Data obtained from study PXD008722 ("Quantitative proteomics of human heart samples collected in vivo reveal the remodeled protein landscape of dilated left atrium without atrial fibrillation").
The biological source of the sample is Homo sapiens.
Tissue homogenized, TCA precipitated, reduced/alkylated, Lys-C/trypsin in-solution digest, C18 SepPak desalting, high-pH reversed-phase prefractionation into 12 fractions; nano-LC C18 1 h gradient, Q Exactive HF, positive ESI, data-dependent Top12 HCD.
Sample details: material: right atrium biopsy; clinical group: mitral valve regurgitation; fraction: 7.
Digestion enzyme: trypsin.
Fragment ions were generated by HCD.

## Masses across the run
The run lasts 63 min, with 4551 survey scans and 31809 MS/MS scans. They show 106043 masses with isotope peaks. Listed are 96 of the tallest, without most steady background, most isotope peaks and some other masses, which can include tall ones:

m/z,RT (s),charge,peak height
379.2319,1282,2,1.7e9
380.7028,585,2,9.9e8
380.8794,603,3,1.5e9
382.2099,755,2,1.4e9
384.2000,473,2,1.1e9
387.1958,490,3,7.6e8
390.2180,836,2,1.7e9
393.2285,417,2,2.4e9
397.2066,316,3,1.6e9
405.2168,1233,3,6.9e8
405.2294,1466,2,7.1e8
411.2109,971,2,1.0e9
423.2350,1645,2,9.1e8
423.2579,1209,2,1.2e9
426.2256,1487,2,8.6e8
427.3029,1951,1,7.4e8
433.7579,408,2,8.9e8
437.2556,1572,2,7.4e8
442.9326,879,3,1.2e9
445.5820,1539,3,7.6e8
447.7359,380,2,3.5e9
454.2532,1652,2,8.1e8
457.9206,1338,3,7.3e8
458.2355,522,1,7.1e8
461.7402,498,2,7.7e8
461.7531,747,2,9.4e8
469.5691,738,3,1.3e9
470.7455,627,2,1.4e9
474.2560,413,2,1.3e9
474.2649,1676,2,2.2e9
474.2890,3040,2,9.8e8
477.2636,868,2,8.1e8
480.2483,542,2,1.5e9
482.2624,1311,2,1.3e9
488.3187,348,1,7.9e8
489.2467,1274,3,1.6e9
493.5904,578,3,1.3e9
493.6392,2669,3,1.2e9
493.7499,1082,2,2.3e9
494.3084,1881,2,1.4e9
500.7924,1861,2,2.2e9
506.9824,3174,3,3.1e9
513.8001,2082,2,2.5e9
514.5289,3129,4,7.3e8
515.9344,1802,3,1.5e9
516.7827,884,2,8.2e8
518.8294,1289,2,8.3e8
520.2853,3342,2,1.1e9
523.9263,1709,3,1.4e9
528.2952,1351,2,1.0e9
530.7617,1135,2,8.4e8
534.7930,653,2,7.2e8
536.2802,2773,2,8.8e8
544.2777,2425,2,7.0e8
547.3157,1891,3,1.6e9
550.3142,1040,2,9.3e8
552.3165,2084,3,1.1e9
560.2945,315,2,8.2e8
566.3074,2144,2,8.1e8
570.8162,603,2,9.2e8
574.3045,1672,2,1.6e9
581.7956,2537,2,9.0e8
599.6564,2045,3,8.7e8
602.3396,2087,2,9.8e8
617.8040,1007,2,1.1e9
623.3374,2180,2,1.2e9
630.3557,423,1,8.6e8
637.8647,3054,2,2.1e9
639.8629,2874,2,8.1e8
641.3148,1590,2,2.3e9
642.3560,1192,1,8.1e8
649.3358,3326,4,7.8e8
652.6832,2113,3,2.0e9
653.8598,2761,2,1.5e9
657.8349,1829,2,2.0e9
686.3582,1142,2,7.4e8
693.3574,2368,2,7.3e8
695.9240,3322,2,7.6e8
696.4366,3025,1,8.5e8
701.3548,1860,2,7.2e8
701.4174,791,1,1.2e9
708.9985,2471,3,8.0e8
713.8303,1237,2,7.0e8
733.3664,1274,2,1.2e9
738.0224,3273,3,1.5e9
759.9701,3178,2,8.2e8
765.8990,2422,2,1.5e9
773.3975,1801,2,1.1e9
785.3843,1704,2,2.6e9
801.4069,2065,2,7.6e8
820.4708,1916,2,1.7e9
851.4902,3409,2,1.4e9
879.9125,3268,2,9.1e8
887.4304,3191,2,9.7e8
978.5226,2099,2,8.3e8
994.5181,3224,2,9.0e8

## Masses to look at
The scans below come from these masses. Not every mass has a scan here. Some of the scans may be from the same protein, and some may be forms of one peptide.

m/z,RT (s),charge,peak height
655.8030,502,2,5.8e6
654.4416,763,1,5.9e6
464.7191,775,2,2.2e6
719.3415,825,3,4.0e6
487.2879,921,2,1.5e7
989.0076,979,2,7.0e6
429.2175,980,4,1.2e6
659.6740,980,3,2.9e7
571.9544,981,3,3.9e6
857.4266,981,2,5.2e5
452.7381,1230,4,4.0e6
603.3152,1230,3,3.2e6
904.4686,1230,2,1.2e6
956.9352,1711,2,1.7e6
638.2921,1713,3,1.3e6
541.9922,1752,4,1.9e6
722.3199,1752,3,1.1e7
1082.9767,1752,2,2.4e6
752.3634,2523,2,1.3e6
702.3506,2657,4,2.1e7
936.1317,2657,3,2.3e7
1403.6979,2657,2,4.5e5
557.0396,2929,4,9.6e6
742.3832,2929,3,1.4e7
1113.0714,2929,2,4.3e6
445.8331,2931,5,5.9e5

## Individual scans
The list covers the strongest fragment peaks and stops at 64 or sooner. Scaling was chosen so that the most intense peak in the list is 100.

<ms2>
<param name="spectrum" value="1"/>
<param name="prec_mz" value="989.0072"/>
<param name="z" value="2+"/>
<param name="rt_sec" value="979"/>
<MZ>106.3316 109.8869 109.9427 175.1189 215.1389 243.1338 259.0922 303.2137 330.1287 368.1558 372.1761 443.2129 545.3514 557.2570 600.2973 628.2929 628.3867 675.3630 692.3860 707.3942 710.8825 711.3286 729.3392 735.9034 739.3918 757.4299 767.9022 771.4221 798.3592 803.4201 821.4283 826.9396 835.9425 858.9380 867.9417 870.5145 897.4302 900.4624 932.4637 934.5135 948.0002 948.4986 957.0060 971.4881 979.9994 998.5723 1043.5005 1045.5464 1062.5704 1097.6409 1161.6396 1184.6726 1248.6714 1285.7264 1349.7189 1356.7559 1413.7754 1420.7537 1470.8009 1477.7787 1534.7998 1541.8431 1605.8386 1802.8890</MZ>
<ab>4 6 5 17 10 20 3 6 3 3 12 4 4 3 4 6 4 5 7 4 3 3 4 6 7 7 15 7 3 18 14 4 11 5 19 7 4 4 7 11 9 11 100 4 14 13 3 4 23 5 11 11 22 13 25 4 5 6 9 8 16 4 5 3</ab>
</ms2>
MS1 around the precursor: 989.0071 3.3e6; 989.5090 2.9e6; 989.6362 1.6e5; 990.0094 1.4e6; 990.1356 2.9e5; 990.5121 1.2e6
Identified fragments:
y1: 175.12
y2: 303.21
y4: 545.35
y5: 692.39
y6: 821.43
y7: 934.51
y8: 1062.57
y9: 1161.64
y10: 1248.67
y11: 1349.72
y11++: 675.36
y12: 1420.75
y12++: 710.88
y13: 1477.78
y13++: 739.39
y14: 1534.80
y14++: 767.90
y15: 1605.84
y15++: 803.42
y16++: 867.94
y17++: 932.46
b2: 243.13
b3: 372.18
b4: 443.21
b6: 557.26
b7: 628.29
b8: 729.34
b11: 1043.50
b17: 1802.89
y5-CH4SO: 628.39
y6-CH4SO: 757.43
y7-CH4SO: 870.51
y8-CH4SO: 998.57
y8-NH3: 1045.55
y9-CH4SO: 1097.64
y10-CH4SO: 1184.67
y11-CH4SO: 1285.73
y12-CH4SO: 1356.76
y13-CH4SO: 1413.78
y13-CH4SO++: 707.39
y14-CH4SO: 1470.80
y14-CH4SO++: 735.90
y15-CH4SO: 1541.84
y15-CH4SO++: 771.42
y16-CH4SO++: 835.94
y16-H2O++: 858.94
y17-CH4SO++: 900.46
b8-H2O: 711.33
b9-H2O: 798.36
b10-H2O: 897.43
a2: 215.14
a7: 600.30
prec-CH4SO++: 957.01
prec-H2O++: 980.00
internal EE: 259.09
internal EEA: 330.13
Potential peptides:
1) LEEAGGATSVQIEM[Oxidation]NKKR [0.99]
Protein: Myosin-6 (MYH6, P13533) (or a close relative)

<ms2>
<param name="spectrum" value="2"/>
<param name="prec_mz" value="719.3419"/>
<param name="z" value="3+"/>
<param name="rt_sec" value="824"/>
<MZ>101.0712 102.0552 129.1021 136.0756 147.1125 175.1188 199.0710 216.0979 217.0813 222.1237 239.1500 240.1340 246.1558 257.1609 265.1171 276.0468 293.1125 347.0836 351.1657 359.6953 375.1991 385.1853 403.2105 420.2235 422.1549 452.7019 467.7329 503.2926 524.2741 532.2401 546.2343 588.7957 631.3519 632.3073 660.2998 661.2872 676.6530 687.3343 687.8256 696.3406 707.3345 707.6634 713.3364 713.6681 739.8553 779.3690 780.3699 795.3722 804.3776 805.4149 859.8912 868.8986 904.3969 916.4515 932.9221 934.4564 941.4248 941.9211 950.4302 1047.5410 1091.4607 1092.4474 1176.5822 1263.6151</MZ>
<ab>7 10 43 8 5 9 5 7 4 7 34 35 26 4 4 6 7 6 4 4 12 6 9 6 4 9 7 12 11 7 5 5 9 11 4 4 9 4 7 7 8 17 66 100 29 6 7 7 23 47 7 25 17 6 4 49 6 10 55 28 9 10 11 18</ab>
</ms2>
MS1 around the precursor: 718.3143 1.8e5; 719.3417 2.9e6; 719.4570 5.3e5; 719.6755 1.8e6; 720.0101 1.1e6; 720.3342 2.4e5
Identified fragments:
y1: 175.12
y2: 246.16
y3: 375.20
y4: 503.29
y5: 631.35
y6++: 359.70
y7: 805.41
y7++: 403.21
y8: 934.46
y8++: 467.73
y9: 1047.54
y9++: 524.27
y10: 1176.58
y10++: 588.80
y11: 1263.62
y11++: 632.31
y12++: 696.34
y13++: 739.86
y14++: 804.38
y15++: 868.90
y16++: 950.43
y17+++: 676.65
b2: 257.16
b3: 420.22
y8-H2O: 916.45
y12-H2O++: 687.33
y12-NH3++: 687.83
y14-H2O++: 795.37
y15-H2O++: 859.89
y16-H2O++: 941.42
y16-NH3++: 941.92
b2-H2O: 239.15
b2-NH3: 240.13
b4-NH3: 532.24
b5-H2O: 660.30
b5-NH3: 661.29
b9-H2O: 1091.46
b9-NH3: 1092.45
b9-H2O++: 546.23
a1: 101.07
prec-H2O+++: 713.34
prec-NH3+++: 713.67
internal ES-H2O: 199.07
internal SQ: 216.10
internal ES: 217.08
internal YE-CO: 265.12
internal YE: 293.11
internal YEE: 422.15
imm. E: 102.06
imm. Y: 136.08
Potential peptides:
1) QKYEESQSELESSQKEAR [0.99]
Protein: Myosin-6 (MYH6, P13533) (or a close relative)

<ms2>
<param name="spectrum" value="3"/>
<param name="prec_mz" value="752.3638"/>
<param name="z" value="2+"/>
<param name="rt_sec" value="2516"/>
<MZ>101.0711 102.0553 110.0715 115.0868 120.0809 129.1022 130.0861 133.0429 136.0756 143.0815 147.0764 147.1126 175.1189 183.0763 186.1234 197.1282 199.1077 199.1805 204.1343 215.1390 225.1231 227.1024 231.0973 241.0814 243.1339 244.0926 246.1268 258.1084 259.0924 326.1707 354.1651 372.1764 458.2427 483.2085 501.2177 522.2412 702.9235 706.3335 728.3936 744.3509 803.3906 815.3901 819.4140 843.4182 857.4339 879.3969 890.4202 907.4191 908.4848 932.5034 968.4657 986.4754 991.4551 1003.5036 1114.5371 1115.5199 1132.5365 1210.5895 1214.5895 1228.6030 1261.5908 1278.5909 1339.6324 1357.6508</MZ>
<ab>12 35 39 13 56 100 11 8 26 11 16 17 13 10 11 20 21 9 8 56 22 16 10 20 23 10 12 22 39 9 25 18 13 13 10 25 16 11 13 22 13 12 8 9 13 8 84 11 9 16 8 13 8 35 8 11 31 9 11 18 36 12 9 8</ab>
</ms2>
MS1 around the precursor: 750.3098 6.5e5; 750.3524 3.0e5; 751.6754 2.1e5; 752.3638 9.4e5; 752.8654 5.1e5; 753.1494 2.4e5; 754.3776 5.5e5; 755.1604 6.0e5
Identified fragments:
y2: 147.08
y7: 803.39
y8: 890.42
y9: 1003.50
y11: 1261.59
b2: 243.13
b3: 372.18
b4: 501.22
b8: 986.48
b10: 1228.60
b11: 1357.65
y3-H2O: 258.11
y10-H2O: 1114.54
y10-NH3: 1115.52
b2-H2O: 225.12
b3-H2O: 354.17
b4-H2O: 483.21
b8-H2O: 968.47
b10-H2O: 1210.59
b11-H2O: 1339.63
b12-NH3++: 706.33
a1: 102.06
a2: 215.14
internal EE-CO: 231.10
internal EE-H2O: 241.08
internal EE: 259.09
Potential peptides:
1) ELEEISERLEEAG [0.50]
2) ELEELSERLEEAG [0.50]
I/L variants: identical fragment masses.
Protein: Myosin-6 (MYH6, P13533) (or a close relative)

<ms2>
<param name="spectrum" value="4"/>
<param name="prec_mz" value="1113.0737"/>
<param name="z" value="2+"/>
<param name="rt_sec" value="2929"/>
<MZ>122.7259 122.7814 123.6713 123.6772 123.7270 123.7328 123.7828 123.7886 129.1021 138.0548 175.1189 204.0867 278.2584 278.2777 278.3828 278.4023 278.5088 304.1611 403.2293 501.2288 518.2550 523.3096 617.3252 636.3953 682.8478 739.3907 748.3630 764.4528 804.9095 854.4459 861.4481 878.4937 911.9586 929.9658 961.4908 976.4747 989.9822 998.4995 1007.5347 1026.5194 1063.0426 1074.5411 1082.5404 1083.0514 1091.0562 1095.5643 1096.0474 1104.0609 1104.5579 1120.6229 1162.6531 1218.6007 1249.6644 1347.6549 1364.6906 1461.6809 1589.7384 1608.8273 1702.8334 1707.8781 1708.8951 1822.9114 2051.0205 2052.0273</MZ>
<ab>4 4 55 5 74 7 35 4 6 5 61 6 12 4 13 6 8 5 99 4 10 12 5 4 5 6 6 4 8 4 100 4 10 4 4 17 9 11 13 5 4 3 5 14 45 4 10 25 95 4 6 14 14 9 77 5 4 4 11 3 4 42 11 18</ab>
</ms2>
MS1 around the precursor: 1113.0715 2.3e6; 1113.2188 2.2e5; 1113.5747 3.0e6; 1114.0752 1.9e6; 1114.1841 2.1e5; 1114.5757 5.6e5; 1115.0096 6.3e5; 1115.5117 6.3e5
Identified fragments:
y1: 175.12
y2: 304.16
y3: 403.23
y4: 518.26
y5: 617.33
y6: 748.36
y7: 861.45
y8: 976.47
y10: 1218.60
y11: 1347.65
y12: 1461.68
y13: 1589.74
y14: 1702.83
y15++: 929.97
y16++: 998.50
b4: 523.31
b5: 636.40
b6: 764.45
b7: 878.49
b8: 1007.53
b9: 1120.62
b10: 1249.66
b11: 1364.69
b11++: 682.85
b12++: 739.39
b13: 1608.83
b13++: 804.91
b14: 1707.88
b14++: 854.45
b15: 1822.91
b15++: 911.96
b16++: 961.49
b17: 2051.02
y4-NH3: 501.23
y16-NH3++: 989.98
prec-H2O++: 1104.06
prec-NH3++: 1104.56
b14 isotope: 1708.90
b17 isotope: 2052.03
Potential peptides:
1) TKHRLQNEIEDLMVDVER [0.99]
Protein: Myosin-6 (MYH6, P13533) (or a close relative)

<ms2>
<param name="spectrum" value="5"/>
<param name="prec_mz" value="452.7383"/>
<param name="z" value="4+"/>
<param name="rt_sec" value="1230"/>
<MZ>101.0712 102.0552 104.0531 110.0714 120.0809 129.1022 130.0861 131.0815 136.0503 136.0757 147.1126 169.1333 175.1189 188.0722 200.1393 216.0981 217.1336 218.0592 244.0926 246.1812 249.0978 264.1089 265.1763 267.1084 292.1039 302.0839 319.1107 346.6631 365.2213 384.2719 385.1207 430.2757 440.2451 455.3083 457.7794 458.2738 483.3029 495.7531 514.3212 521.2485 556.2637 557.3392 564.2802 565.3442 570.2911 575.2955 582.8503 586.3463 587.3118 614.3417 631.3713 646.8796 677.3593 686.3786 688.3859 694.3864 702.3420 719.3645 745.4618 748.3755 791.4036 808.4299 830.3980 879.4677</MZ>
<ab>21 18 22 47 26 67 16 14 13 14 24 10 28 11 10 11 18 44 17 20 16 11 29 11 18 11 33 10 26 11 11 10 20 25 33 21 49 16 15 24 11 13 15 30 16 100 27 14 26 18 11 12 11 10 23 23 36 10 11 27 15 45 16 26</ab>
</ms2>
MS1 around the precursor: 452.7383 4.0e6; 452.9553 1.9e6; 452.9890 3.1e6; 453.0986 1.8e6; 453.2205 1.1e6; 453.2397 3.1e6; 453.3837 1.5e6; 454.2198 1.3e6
Identified fragments:
y1: 147.11
y2: 246.18
y4: 565.34
y5: 694.39
y6: 808.43
y7: 879.47
y14+++: 570.29
b5: 557.34
b6: 686.38
y1-H2O: 129.10
y1-NH3: 130.09
y3-H2O: 384.27
y5-NH3: 677.36
y6-NH3: 791.40
y8-NH3++: 495.75
internal SRTL: 458.27
imm. Q: 101.07
imm. E: 102.06
imm. Y: 136.08
Potential peptides:
1) VSRTLEDQANEYRVK [0.99]
Protein: Myosin-6 (MYH6, P13533)

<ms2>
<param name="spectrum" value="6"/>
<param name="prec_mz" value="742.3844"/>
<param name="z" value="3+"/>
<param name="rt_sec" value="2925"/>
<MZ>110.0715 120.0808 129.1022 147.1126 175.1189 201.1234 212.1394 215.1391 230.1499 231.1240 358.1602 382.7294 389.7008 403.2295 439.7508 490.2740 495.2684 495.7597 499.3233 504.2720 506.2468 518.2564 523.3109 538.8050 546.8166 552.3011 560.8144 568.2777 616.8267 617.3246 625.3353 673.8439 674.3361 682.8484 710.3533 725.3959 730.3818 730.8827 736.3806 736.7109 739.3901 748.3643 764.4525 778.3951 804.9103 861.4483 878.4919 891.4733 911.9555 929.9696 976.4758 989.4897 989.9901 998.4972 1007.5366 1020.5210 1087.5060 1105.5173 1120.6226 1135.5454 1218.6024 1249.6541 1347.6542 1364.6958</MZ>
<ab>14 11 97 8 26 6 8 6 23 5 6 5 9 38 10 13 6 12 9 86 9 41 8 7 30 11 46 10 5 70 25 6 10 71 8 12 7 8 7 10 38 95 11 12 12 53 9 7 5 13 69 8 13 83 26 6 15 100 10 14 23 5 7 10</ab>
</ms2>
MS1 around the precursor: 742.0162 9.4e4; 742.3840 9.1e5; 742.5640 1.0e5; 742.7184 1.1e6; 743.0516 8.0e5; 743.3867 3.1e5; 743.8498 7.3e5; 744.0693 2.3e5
Same neutral mass as scan 4, in a different charge state and at about the same time. The peaks in common include that scan's y5, y6, y7, y8, y10, y11, y15++ and y16++.
Identified fragments:
y1: 175.12
y3: 403.23
y4: 518.26
y5: 617.32
y6: 748.36
y7: 861.45
y8: 976.48
y9: 1105.52
y10: 1218.60
y11: 1347.65
y15++: 929.97
y16++: 998.50
b2: 230.15
b4: 523.31
b6: 764.45
b6++: 382.73
b7: 878.49
b7++: 439.75
b8: 1007.54
b8++: 504.27
b9: 1120.62
b9++: 560.81
b10: 1249.65
b10++: 625.34
b11: 1364.70
b11++: 682.85
b12++: 739.39
b13++: 804.91
b15++: 911.96
y9-H2O: 1087.51
y16-H2O++: 989.49
y16-NH3++: 989.99
b2-H2O: 212.14
b8-H2O++: 495.27
b8-NH3++: 495.76
b9-NH3++: 552.30
b10-NH3++: 616.83
b11-H2O++: 673.84
b12-H2O++: 730.38
b12-NH3++: 730.88
prec-H2O+++: 736.38
prec-NH3+++: 736.71
internal IED: 358.16
imm. H: 110.07
Potential peptides:
1) TKHRLQNEIEDLMVDVER [0.99]
Protein: Myosin-6 (MYH6, P13533) (or a close relative)

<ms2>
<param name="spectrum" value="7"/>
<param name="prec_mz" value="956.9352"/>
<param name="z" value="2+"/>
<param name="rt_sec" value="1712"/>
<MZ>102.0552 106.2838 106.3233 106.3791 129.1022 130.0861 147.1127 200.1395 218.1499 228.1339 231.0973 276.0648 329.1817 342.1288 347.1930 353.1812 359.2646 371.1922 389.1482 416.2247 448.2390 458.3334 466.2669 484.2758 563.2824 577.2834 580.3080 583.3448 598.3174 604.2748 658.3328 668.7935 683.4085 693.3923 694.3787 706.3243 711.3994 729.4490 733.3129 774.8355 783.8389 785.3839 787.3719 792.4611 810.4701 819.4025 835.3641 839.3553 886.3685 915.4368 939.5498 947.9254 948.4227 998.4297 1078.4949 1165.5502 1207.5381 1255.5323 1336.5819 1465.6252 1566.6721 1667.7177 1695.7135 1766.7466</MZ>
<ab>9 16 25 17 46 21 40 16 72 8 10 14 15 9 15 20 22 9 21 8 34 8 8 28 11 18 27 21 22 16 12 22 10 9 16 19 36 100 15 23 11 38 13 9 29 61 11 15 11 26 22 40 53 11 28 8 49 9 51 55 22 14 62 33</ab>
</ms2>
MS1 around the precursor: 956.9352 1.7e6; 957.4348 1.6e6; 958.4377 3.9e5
Identified fragments:
y1: 147.11
y2: 218.15
y3: 347.19
y4: 448.24
y5: 577.28
y6: 706.32
y7: 835.36
y8: 998.43
y10: 1255.53
y13++: 819.40
b2: 276.06
b3: 389.15
b5: 658.33
b6: 787.37
b7: 915.44
b8: 1078.49
b9: 1207.54
b9++: 604.27
b10: 1336.58
b10++: 668.79
b11: 1465.63
b11++: 733.31
b12: 1566.67
b12++: 783.84
b13: 1695.71
b14: 1766.75
y1-H2O: 129.10
y1-NH3: 130.09
y2-H2O: 200.14
y3-H2O: 329.18
b12-H2O++: 774.84
b13-H2O++: 839.36
a13: 1667.72
prec-H2O++: 947.93
prec-NH3++: 948.42
internal ET: 231.10
imm. E: 102.06
Potential peptides:
1) C[Carbamidomethyl]DLLREQYEEETEAK [0.99]
Protein: Myosin-6 (MYH6, P13533) (or a close relative)

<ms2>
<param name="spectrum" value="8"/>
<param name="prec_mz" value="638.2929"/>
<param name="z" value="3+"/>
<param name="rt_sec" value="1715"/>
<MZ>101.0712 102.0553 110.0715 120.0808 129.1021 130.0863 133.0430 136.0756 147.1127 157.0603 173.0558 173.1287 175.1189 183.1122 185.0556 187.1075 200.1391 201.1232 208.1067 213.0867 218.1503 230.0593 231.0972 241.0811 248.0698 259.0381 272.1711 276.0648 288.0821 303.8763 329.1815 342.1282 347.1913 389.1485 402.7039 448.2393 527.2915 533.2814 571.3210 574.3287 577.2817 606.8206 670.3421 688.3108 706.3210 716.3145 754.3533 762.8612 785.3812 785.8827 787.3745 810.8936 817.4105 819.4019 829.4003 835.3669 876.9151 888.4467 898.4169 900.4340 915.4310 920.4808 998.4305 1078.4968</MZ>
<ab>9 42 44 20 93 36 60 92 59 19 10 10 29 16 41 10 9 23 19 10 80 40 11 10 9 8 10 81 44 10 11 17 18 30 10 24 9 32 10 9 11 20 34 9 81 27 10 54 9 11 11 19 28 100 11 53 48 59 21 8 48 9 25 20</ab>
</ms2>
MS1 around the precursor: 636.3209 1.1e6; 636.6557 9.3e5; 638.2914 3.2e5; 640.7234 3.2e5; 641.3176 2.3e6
Same neutral mass as scan 7, at another charge and at about the same time. Recurring here: scan 7's y2, y3, y4, y5, y6, y7, y8 and y13++.
Identified fragments:
y1: 147.11
y2: 218.15
y3: 347.19
y4: 448.24
y5: 577.28
y6: 706.32
y7: 835.37
y8: 998.43
y12++: 762.86
y13++: 819.40
y14++: 876.92
b2: 276.06
b3: 389.15
b6: 787.37
b7: 915.43
b8: 1078.50
y1-H2O: 129.10
y1-NH3: 130.09
y2-H2O: 200.14
y2-NH3: 201.12
y3-H2O: 329.18
y6-H2O: 688.31
y12-NH3++: 754.35
y13-NH3++: 810.89
a1: 133.04
a2: 248.07
internal ET-H2O: 213.09
internal ET: 231.10
internal LREQ: 527.29
imm. Q: 101.07
imm. E: 102.06
imm. Y: 136.08
Potential peptides:
1) C[Carbamidomethyl]DLLREQYEEETEAK [0.99]
Protein: Myosin-6 (MYH6, P13533) (or a close relative)

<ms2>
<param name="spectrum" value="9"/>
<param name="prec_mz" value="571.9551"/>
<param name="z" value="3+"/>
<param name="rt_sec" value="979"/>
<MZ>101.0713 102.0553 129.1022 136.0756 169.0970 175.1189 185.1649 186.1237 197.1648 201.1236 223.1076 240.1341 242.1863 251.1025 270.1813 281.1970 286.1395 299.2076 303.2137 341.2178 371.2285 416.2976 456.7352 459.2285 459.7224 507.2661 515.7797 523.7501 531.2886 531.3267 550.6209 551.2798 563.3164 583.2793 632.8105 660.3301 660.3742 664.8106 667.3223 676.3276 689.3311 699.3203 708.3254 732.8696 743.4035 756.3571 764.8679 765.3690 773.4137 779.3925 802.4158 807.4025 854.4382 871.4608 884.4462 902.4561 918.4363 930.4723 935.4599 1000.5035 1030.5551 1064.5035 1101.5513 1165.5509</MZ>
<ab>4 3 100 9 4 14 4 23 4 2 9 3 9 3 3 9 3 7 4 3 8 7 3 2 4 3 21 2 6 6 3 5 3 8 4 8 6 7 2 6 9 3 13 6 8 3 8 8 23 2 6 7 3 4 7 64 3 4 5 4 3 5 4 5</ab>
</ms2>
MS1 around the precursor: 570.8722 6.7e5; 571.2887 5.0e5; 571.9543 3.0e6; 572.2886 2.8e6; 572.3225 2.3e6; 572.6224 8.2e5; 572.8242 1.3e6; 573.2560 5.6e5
Identified fragments:
y1: 175.12
y2: 303.21
y3: 416.30
y4: 531.33
y6: 807.40
y7: 935.46
y8: 1064.50
y9: 1165.55
y9++: 583.28
y10++: 664.81
y11++: 708.33
y12++: 764.87
b2: 186.12
b3: 299.21
b7: 779.39
y6-CH4SO: 743.40
y7-CH4SO: 871.46
y7-NH3: 918.44
y7-H2O++: 459.23
y7-NH3++: 459.72
y8-CH4SO: 1000.50
y8-H2O++: 523.75
y9-CH4SO: 1101.55
y9-CH4SO++: 551.28
y10-CH4SO++: 632.81
y11-CH4SO++: 676.33
y11-H2O++: 699.32
y12-CH4SO++: 732.87
y12-NH3++: 756.36
b2-NH3: 169.10
b3-H2O: 281.20
b5-H2O: 531.29
prec-CH4SO+++: 550.62
imm. Q: 101.07
imm. E: 102.06
imm. Y: 136.08
y12++ isotope: 765.37
Potential peptides:
1) GKLSYTQ[Deamidated]QM[Oxidation]EDLKR [0.98]
Protein: Myosin-6 (MYH6, P13533)

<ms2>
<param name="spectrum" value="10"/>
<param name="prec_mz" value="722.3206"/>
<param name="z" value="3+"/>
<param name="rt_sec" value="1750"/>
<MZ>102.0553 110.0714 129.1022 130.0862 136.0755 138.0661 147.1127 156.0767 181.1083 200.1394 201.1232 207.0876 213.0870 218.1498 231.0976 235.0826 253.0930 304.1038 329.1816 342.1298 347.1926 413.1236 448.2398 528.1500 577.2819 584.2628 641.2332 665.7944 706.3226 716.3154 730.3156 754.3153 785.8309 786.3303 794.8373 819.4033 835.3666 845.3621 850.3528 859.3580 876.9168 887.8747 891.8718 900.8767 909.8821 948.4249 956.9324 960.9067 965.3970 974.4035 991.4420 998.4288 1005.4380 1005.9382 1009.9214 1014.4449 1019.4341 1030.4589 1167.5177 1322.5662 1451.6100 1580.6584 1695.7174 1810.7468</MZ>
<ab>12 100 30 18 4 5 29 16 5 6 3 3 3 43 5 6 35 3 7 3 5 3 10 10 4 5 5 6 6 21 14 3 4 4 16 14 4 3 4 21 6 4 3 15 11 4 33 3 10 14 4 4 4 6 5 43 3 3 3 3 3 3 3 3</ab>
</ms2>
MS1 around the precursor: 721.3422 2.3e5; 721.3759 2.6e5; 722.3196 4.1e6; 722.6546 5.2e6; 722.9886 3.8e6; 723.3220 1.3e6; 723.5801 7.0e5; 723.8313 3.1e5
Compared with scan 8, this peptide measures about 252.08 Da heavier. Recurring here: scan 8's y3, y4, y5, y6, y7, y8, y13++ and y14++. Shifted by that mass: that scan's b2 to 528.15 (b4 here), b3 to 641.23 (b5 here), b7 to 1167.52 (b9 here).
Identified fragments:
y1: 147.11
y2: 218.15
y3: 347.19
y4: 448.24
y5: 577.28
y6: 706.32
y7: 835.37
y8: 998.43
y13++: 819.40
y14++: 876.92
y15++: 956.93
y16++: 1014.44
b2: 253.09
b3: 413.12
b4: 528.15
b5: 641.23
b6: 754.32
b9: 1167.52
b9++: 584.26
b10++: 665.79
b11++: 730.32
b12++: 794.84
b13++: 859.36
b14++: 909.88
b15++: 974.40
b16++: 1009.92
y1-H2O: 129.10
y1-NH3: 130.09
y2-H2O: 200.14
y2-NH3: 201.12
y3-H2O: 329.18
y15-NH3++: 948.42
y16-H2O++: 1005.44
y16-NH3++: 1005.94
b2-H2O: 235.08
b12-H2O++: 785.83
b12-NH3++: 786.33
b13-H2O++: 850.35
b14-H2O++: 900.88
b15-H2O++: 965.40
prec-H2O+++: 716.32
internal ET-H2O: 213.09
internal ET: 231.10
imm. E: 102.06
imm. H: 110.07
imm. Y: 136.08
Potential peptides:
1) HDC[Carbamidomethyl]DLLREQYEEETEAK [0.99]
Protein: Myosin-6 (MYH6, P13533) (or a close relative)

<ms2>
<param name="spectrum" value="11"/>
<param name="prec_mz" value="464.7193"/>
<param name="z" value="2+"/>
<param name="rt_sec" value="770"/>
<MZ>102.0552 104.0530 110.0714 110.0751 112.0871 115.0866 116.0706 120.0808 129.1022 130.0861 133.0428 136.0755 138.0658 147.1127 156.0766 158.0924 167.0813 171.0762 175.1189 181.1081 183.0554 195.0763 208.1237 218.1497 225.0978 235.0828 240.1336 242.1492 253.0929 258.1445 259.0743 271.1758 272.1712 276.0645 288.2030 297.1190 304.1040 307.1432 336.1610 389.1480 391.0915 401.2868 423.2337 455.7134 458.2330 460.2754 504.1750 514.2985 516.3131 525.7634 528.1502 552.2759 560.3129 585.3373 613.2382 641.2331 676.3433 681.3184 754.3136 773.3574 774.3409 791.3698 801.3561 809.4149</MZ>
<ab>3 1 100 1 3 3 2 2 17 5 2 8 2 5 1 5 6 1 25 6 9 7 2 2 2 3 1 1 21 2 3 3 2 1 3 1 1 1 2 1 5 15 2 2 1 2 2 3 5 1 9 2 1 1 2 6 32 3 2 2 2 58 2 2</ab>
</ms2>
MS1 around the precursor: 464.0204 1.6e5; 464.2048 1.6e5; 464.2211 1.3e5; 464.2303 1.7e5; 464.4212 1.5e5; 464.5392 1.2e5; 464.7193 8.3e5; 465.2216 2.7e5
Compared with scan 10, the neutral mass is about 1236.52 Da lighter. Shared peaks include scan 10's b2, b4, b5 and b6.
Identified fragments:
y1: 175.12
y2: 288.20
y3: 401.29
y4: 516.31
y5: 676.34
y6: 791.37
b2: 253.09
b4: 528.15
b5: 641.23
b6: 754.31
y1-NH3: 158.09
y2-NH3: 271.18
y6-H2O: 773.36
y6-NH3: 774.34
b2-H2O: 235.08
a2: 225.10
a5: 613.24
prec-H2O++: 455.71
internal DC[Carbamidomethyl]: 276.06
internal C[Carbamidomethyl]DL: 389.15
internal DC[Carbamidomethyl]D: 391.09
internal DC[Carbamidomethyl]DL: 504.18
imm. H: 110.07
imm. R-NH3: 112.09
imm. C(cam): 133.04
Potential peptides:
1) HDC[Carbamidomethyl]DLLR [0.99]
Protein: Myosin-6 (MYH6, P13533) (or a close relative)

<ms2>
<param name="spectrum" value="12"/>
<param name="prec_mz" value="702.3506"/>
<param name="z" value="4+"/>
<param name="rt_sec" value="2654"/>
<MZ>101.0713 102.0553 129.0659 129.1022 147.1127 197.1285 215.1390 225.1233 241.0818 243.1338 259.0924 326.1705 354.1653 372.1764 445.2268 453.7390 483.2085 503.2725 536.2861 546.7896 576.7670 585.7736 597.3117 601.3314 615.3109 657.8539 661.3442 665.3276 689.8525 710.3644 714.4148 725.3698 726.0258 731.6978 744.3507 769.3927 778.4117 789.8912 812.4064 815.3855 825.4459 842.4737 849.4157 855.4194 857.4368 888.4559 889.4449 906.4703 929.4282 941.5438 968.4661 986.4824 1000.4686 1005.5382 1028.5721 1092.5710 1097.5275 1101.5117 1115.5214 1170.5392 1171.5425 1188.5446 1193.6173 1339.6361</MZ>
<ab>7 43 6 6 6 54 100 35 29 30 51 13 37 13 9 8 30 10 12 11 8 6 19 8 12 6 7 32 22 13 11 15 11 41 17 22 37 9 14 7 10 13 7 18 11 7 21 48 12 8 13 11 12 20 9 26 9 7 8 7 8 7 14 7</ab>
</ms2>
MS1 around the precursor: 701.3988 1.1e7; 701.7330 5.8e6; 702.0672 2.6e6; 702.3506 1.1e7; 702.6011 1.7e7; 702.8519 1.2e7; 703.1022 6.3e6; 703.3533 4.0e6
Identified fragments:
y1: 147.11
y4: 536.29
y5: 665.33
y6: 778.41
y7: 906.47
y7++: 453.74
y8: 1005.54
y8++: 503.27
y9: 1092.57
y9++: 546.79
y10: 1193.62
y10++: 597.31
y12++: 661.34
y13++: 689.85
y14++: 725.37
y15++: 789.89
y20+++: 731.70
y21+++: 769.39
y22+++: 812.41
y23+++: 855.42
b2: 243.13
b3: 372.18
b8: 986.48
y1-H2O: 129.10
y5-CH4SO: 601.33
y6-CH4SO: 714.41
y7-CH4SO: 842.47
y7-H2O: 888.46
y7-NH3: 889.44
y7-NH3++: 445.23
y8-CH4SO: 941.54
y9-CH4SO: 1028.57
y13-CH4SO++: 657.85
b2-H2O: 225.12
b3-H2O: 354.17
b4-H2O: 483.21
b8-H2O: 968.47
b11-H2O: 1339.64
a1: 102.06
a2: 215.14
internal AG: 129.07
internal EE-H2O: 241.08
internal EE: 259.09
imm. Q: 101.07
Potential peptides:
1) ELEEISERLEEAGGATSVQIEM[Oxidation]NKK [0.99]
Protein: Myosin-6 (MYH6, P13533) (or a close relative)

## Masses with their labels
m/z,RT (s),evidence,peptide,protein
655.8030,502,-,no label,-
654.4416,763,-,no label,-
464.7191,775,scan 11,HDC[Carbamidomethyl]DLLR,MYH6 (or a close relative)
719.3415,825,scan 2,QKYEESQSELESSQKEAR,MYH6 (or a close relative)
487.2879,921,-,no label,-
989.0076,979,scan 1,LEEAGGATSVQIEM[Oxidation]NKKR,MYH6 (or a close relative)
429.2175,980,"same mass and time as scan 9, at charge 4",GKLSYTQ[Deamidated]QM[Oxidation]EDLKR,MYH6
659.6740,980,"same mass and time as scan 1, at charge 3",LEEAGGATSVQIEM[Oxidation]NKKR,MYH6 (or a close relative)
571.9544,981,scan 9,GKLSYTQ[Deamidated]QM[Oxidation]EDLKR,MYH6
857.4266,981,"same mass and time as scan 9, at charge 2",GKLSYTQ[Deamidated]QM[Oxidation]EDLKR,MYH6
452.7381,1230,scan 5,VSRTLEDQANEYRVK,MYH6
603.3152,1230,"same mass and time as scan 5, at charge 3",VSRTLEDQANEYRVK,MYH6
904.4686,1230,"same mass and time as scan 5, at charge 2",VSRTLEDQANEYRVK,MYH6
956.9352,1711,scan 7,C[Carbamidomethyl]DLLREQYEEETEAK,MYH6 (or a close relative)
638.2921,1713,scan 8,C[Carbamidomethyl]DLLREQYEEETEAK,MYH6 (or a close relative)
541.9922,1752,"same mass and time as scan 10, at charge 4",HDC[Carbamidomethyl]DLLREQYEEETEAK,MYH6 (or a close relative)
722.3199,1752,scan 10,HDC[Carbamidomethyl]DLLREQYEEETEAK,MYH6 (or a close relative)
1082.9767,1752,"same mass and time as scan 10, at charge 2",HDC[Carbamidomethyl]DLLREQYEEETEAK,MYH6 (or a close relative)
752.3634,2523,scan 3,ELEEISERLEEAG (I or L uncertain),MYH6 (or a close relative)
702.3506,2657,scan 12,ELEEISERLEEAGGATSVQIEM[Oxidation]NKK,MYH6 (or a close relative)
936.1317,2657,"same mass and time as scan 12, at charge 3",ELEEISERLEEAGGATSVQIEM[Oxidation]NKK,MYH6 (or a close relative)
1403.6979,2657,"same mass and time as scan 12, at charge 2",ELEEISERLEEAGGATSVQIEM[Oxidation]NKK,MYH6 (or a close relative)
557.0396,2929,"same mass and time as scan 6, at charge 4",TKHRLQNEIEDLMVDVER,MYH6 (or a close relative)
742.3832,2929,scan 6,TKHRLQNEIEDLMVDVER,MYH6 (or a close relative)
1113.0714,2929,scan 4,TKHRLQNEIEDLMVDVER,MYH6 (or a close relative)
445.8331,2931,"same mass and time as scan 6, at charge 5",TKHRLQNEIEDLMVDVER,MYH6 (or a close relative)

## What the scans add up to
- Scans 1, 2, 3, 4, 5, 6, 7, 8, 9, 10, 11 and 12: 10 peptides of Myosin-6 (MYH6, P13533). These scans cover residues 1144-1169, 1250-1264, 1306-1319, 1340-1356, 1419-1436 and 1460-1477 of its 1939 residues. 8 of the peptides could also come from a close relative.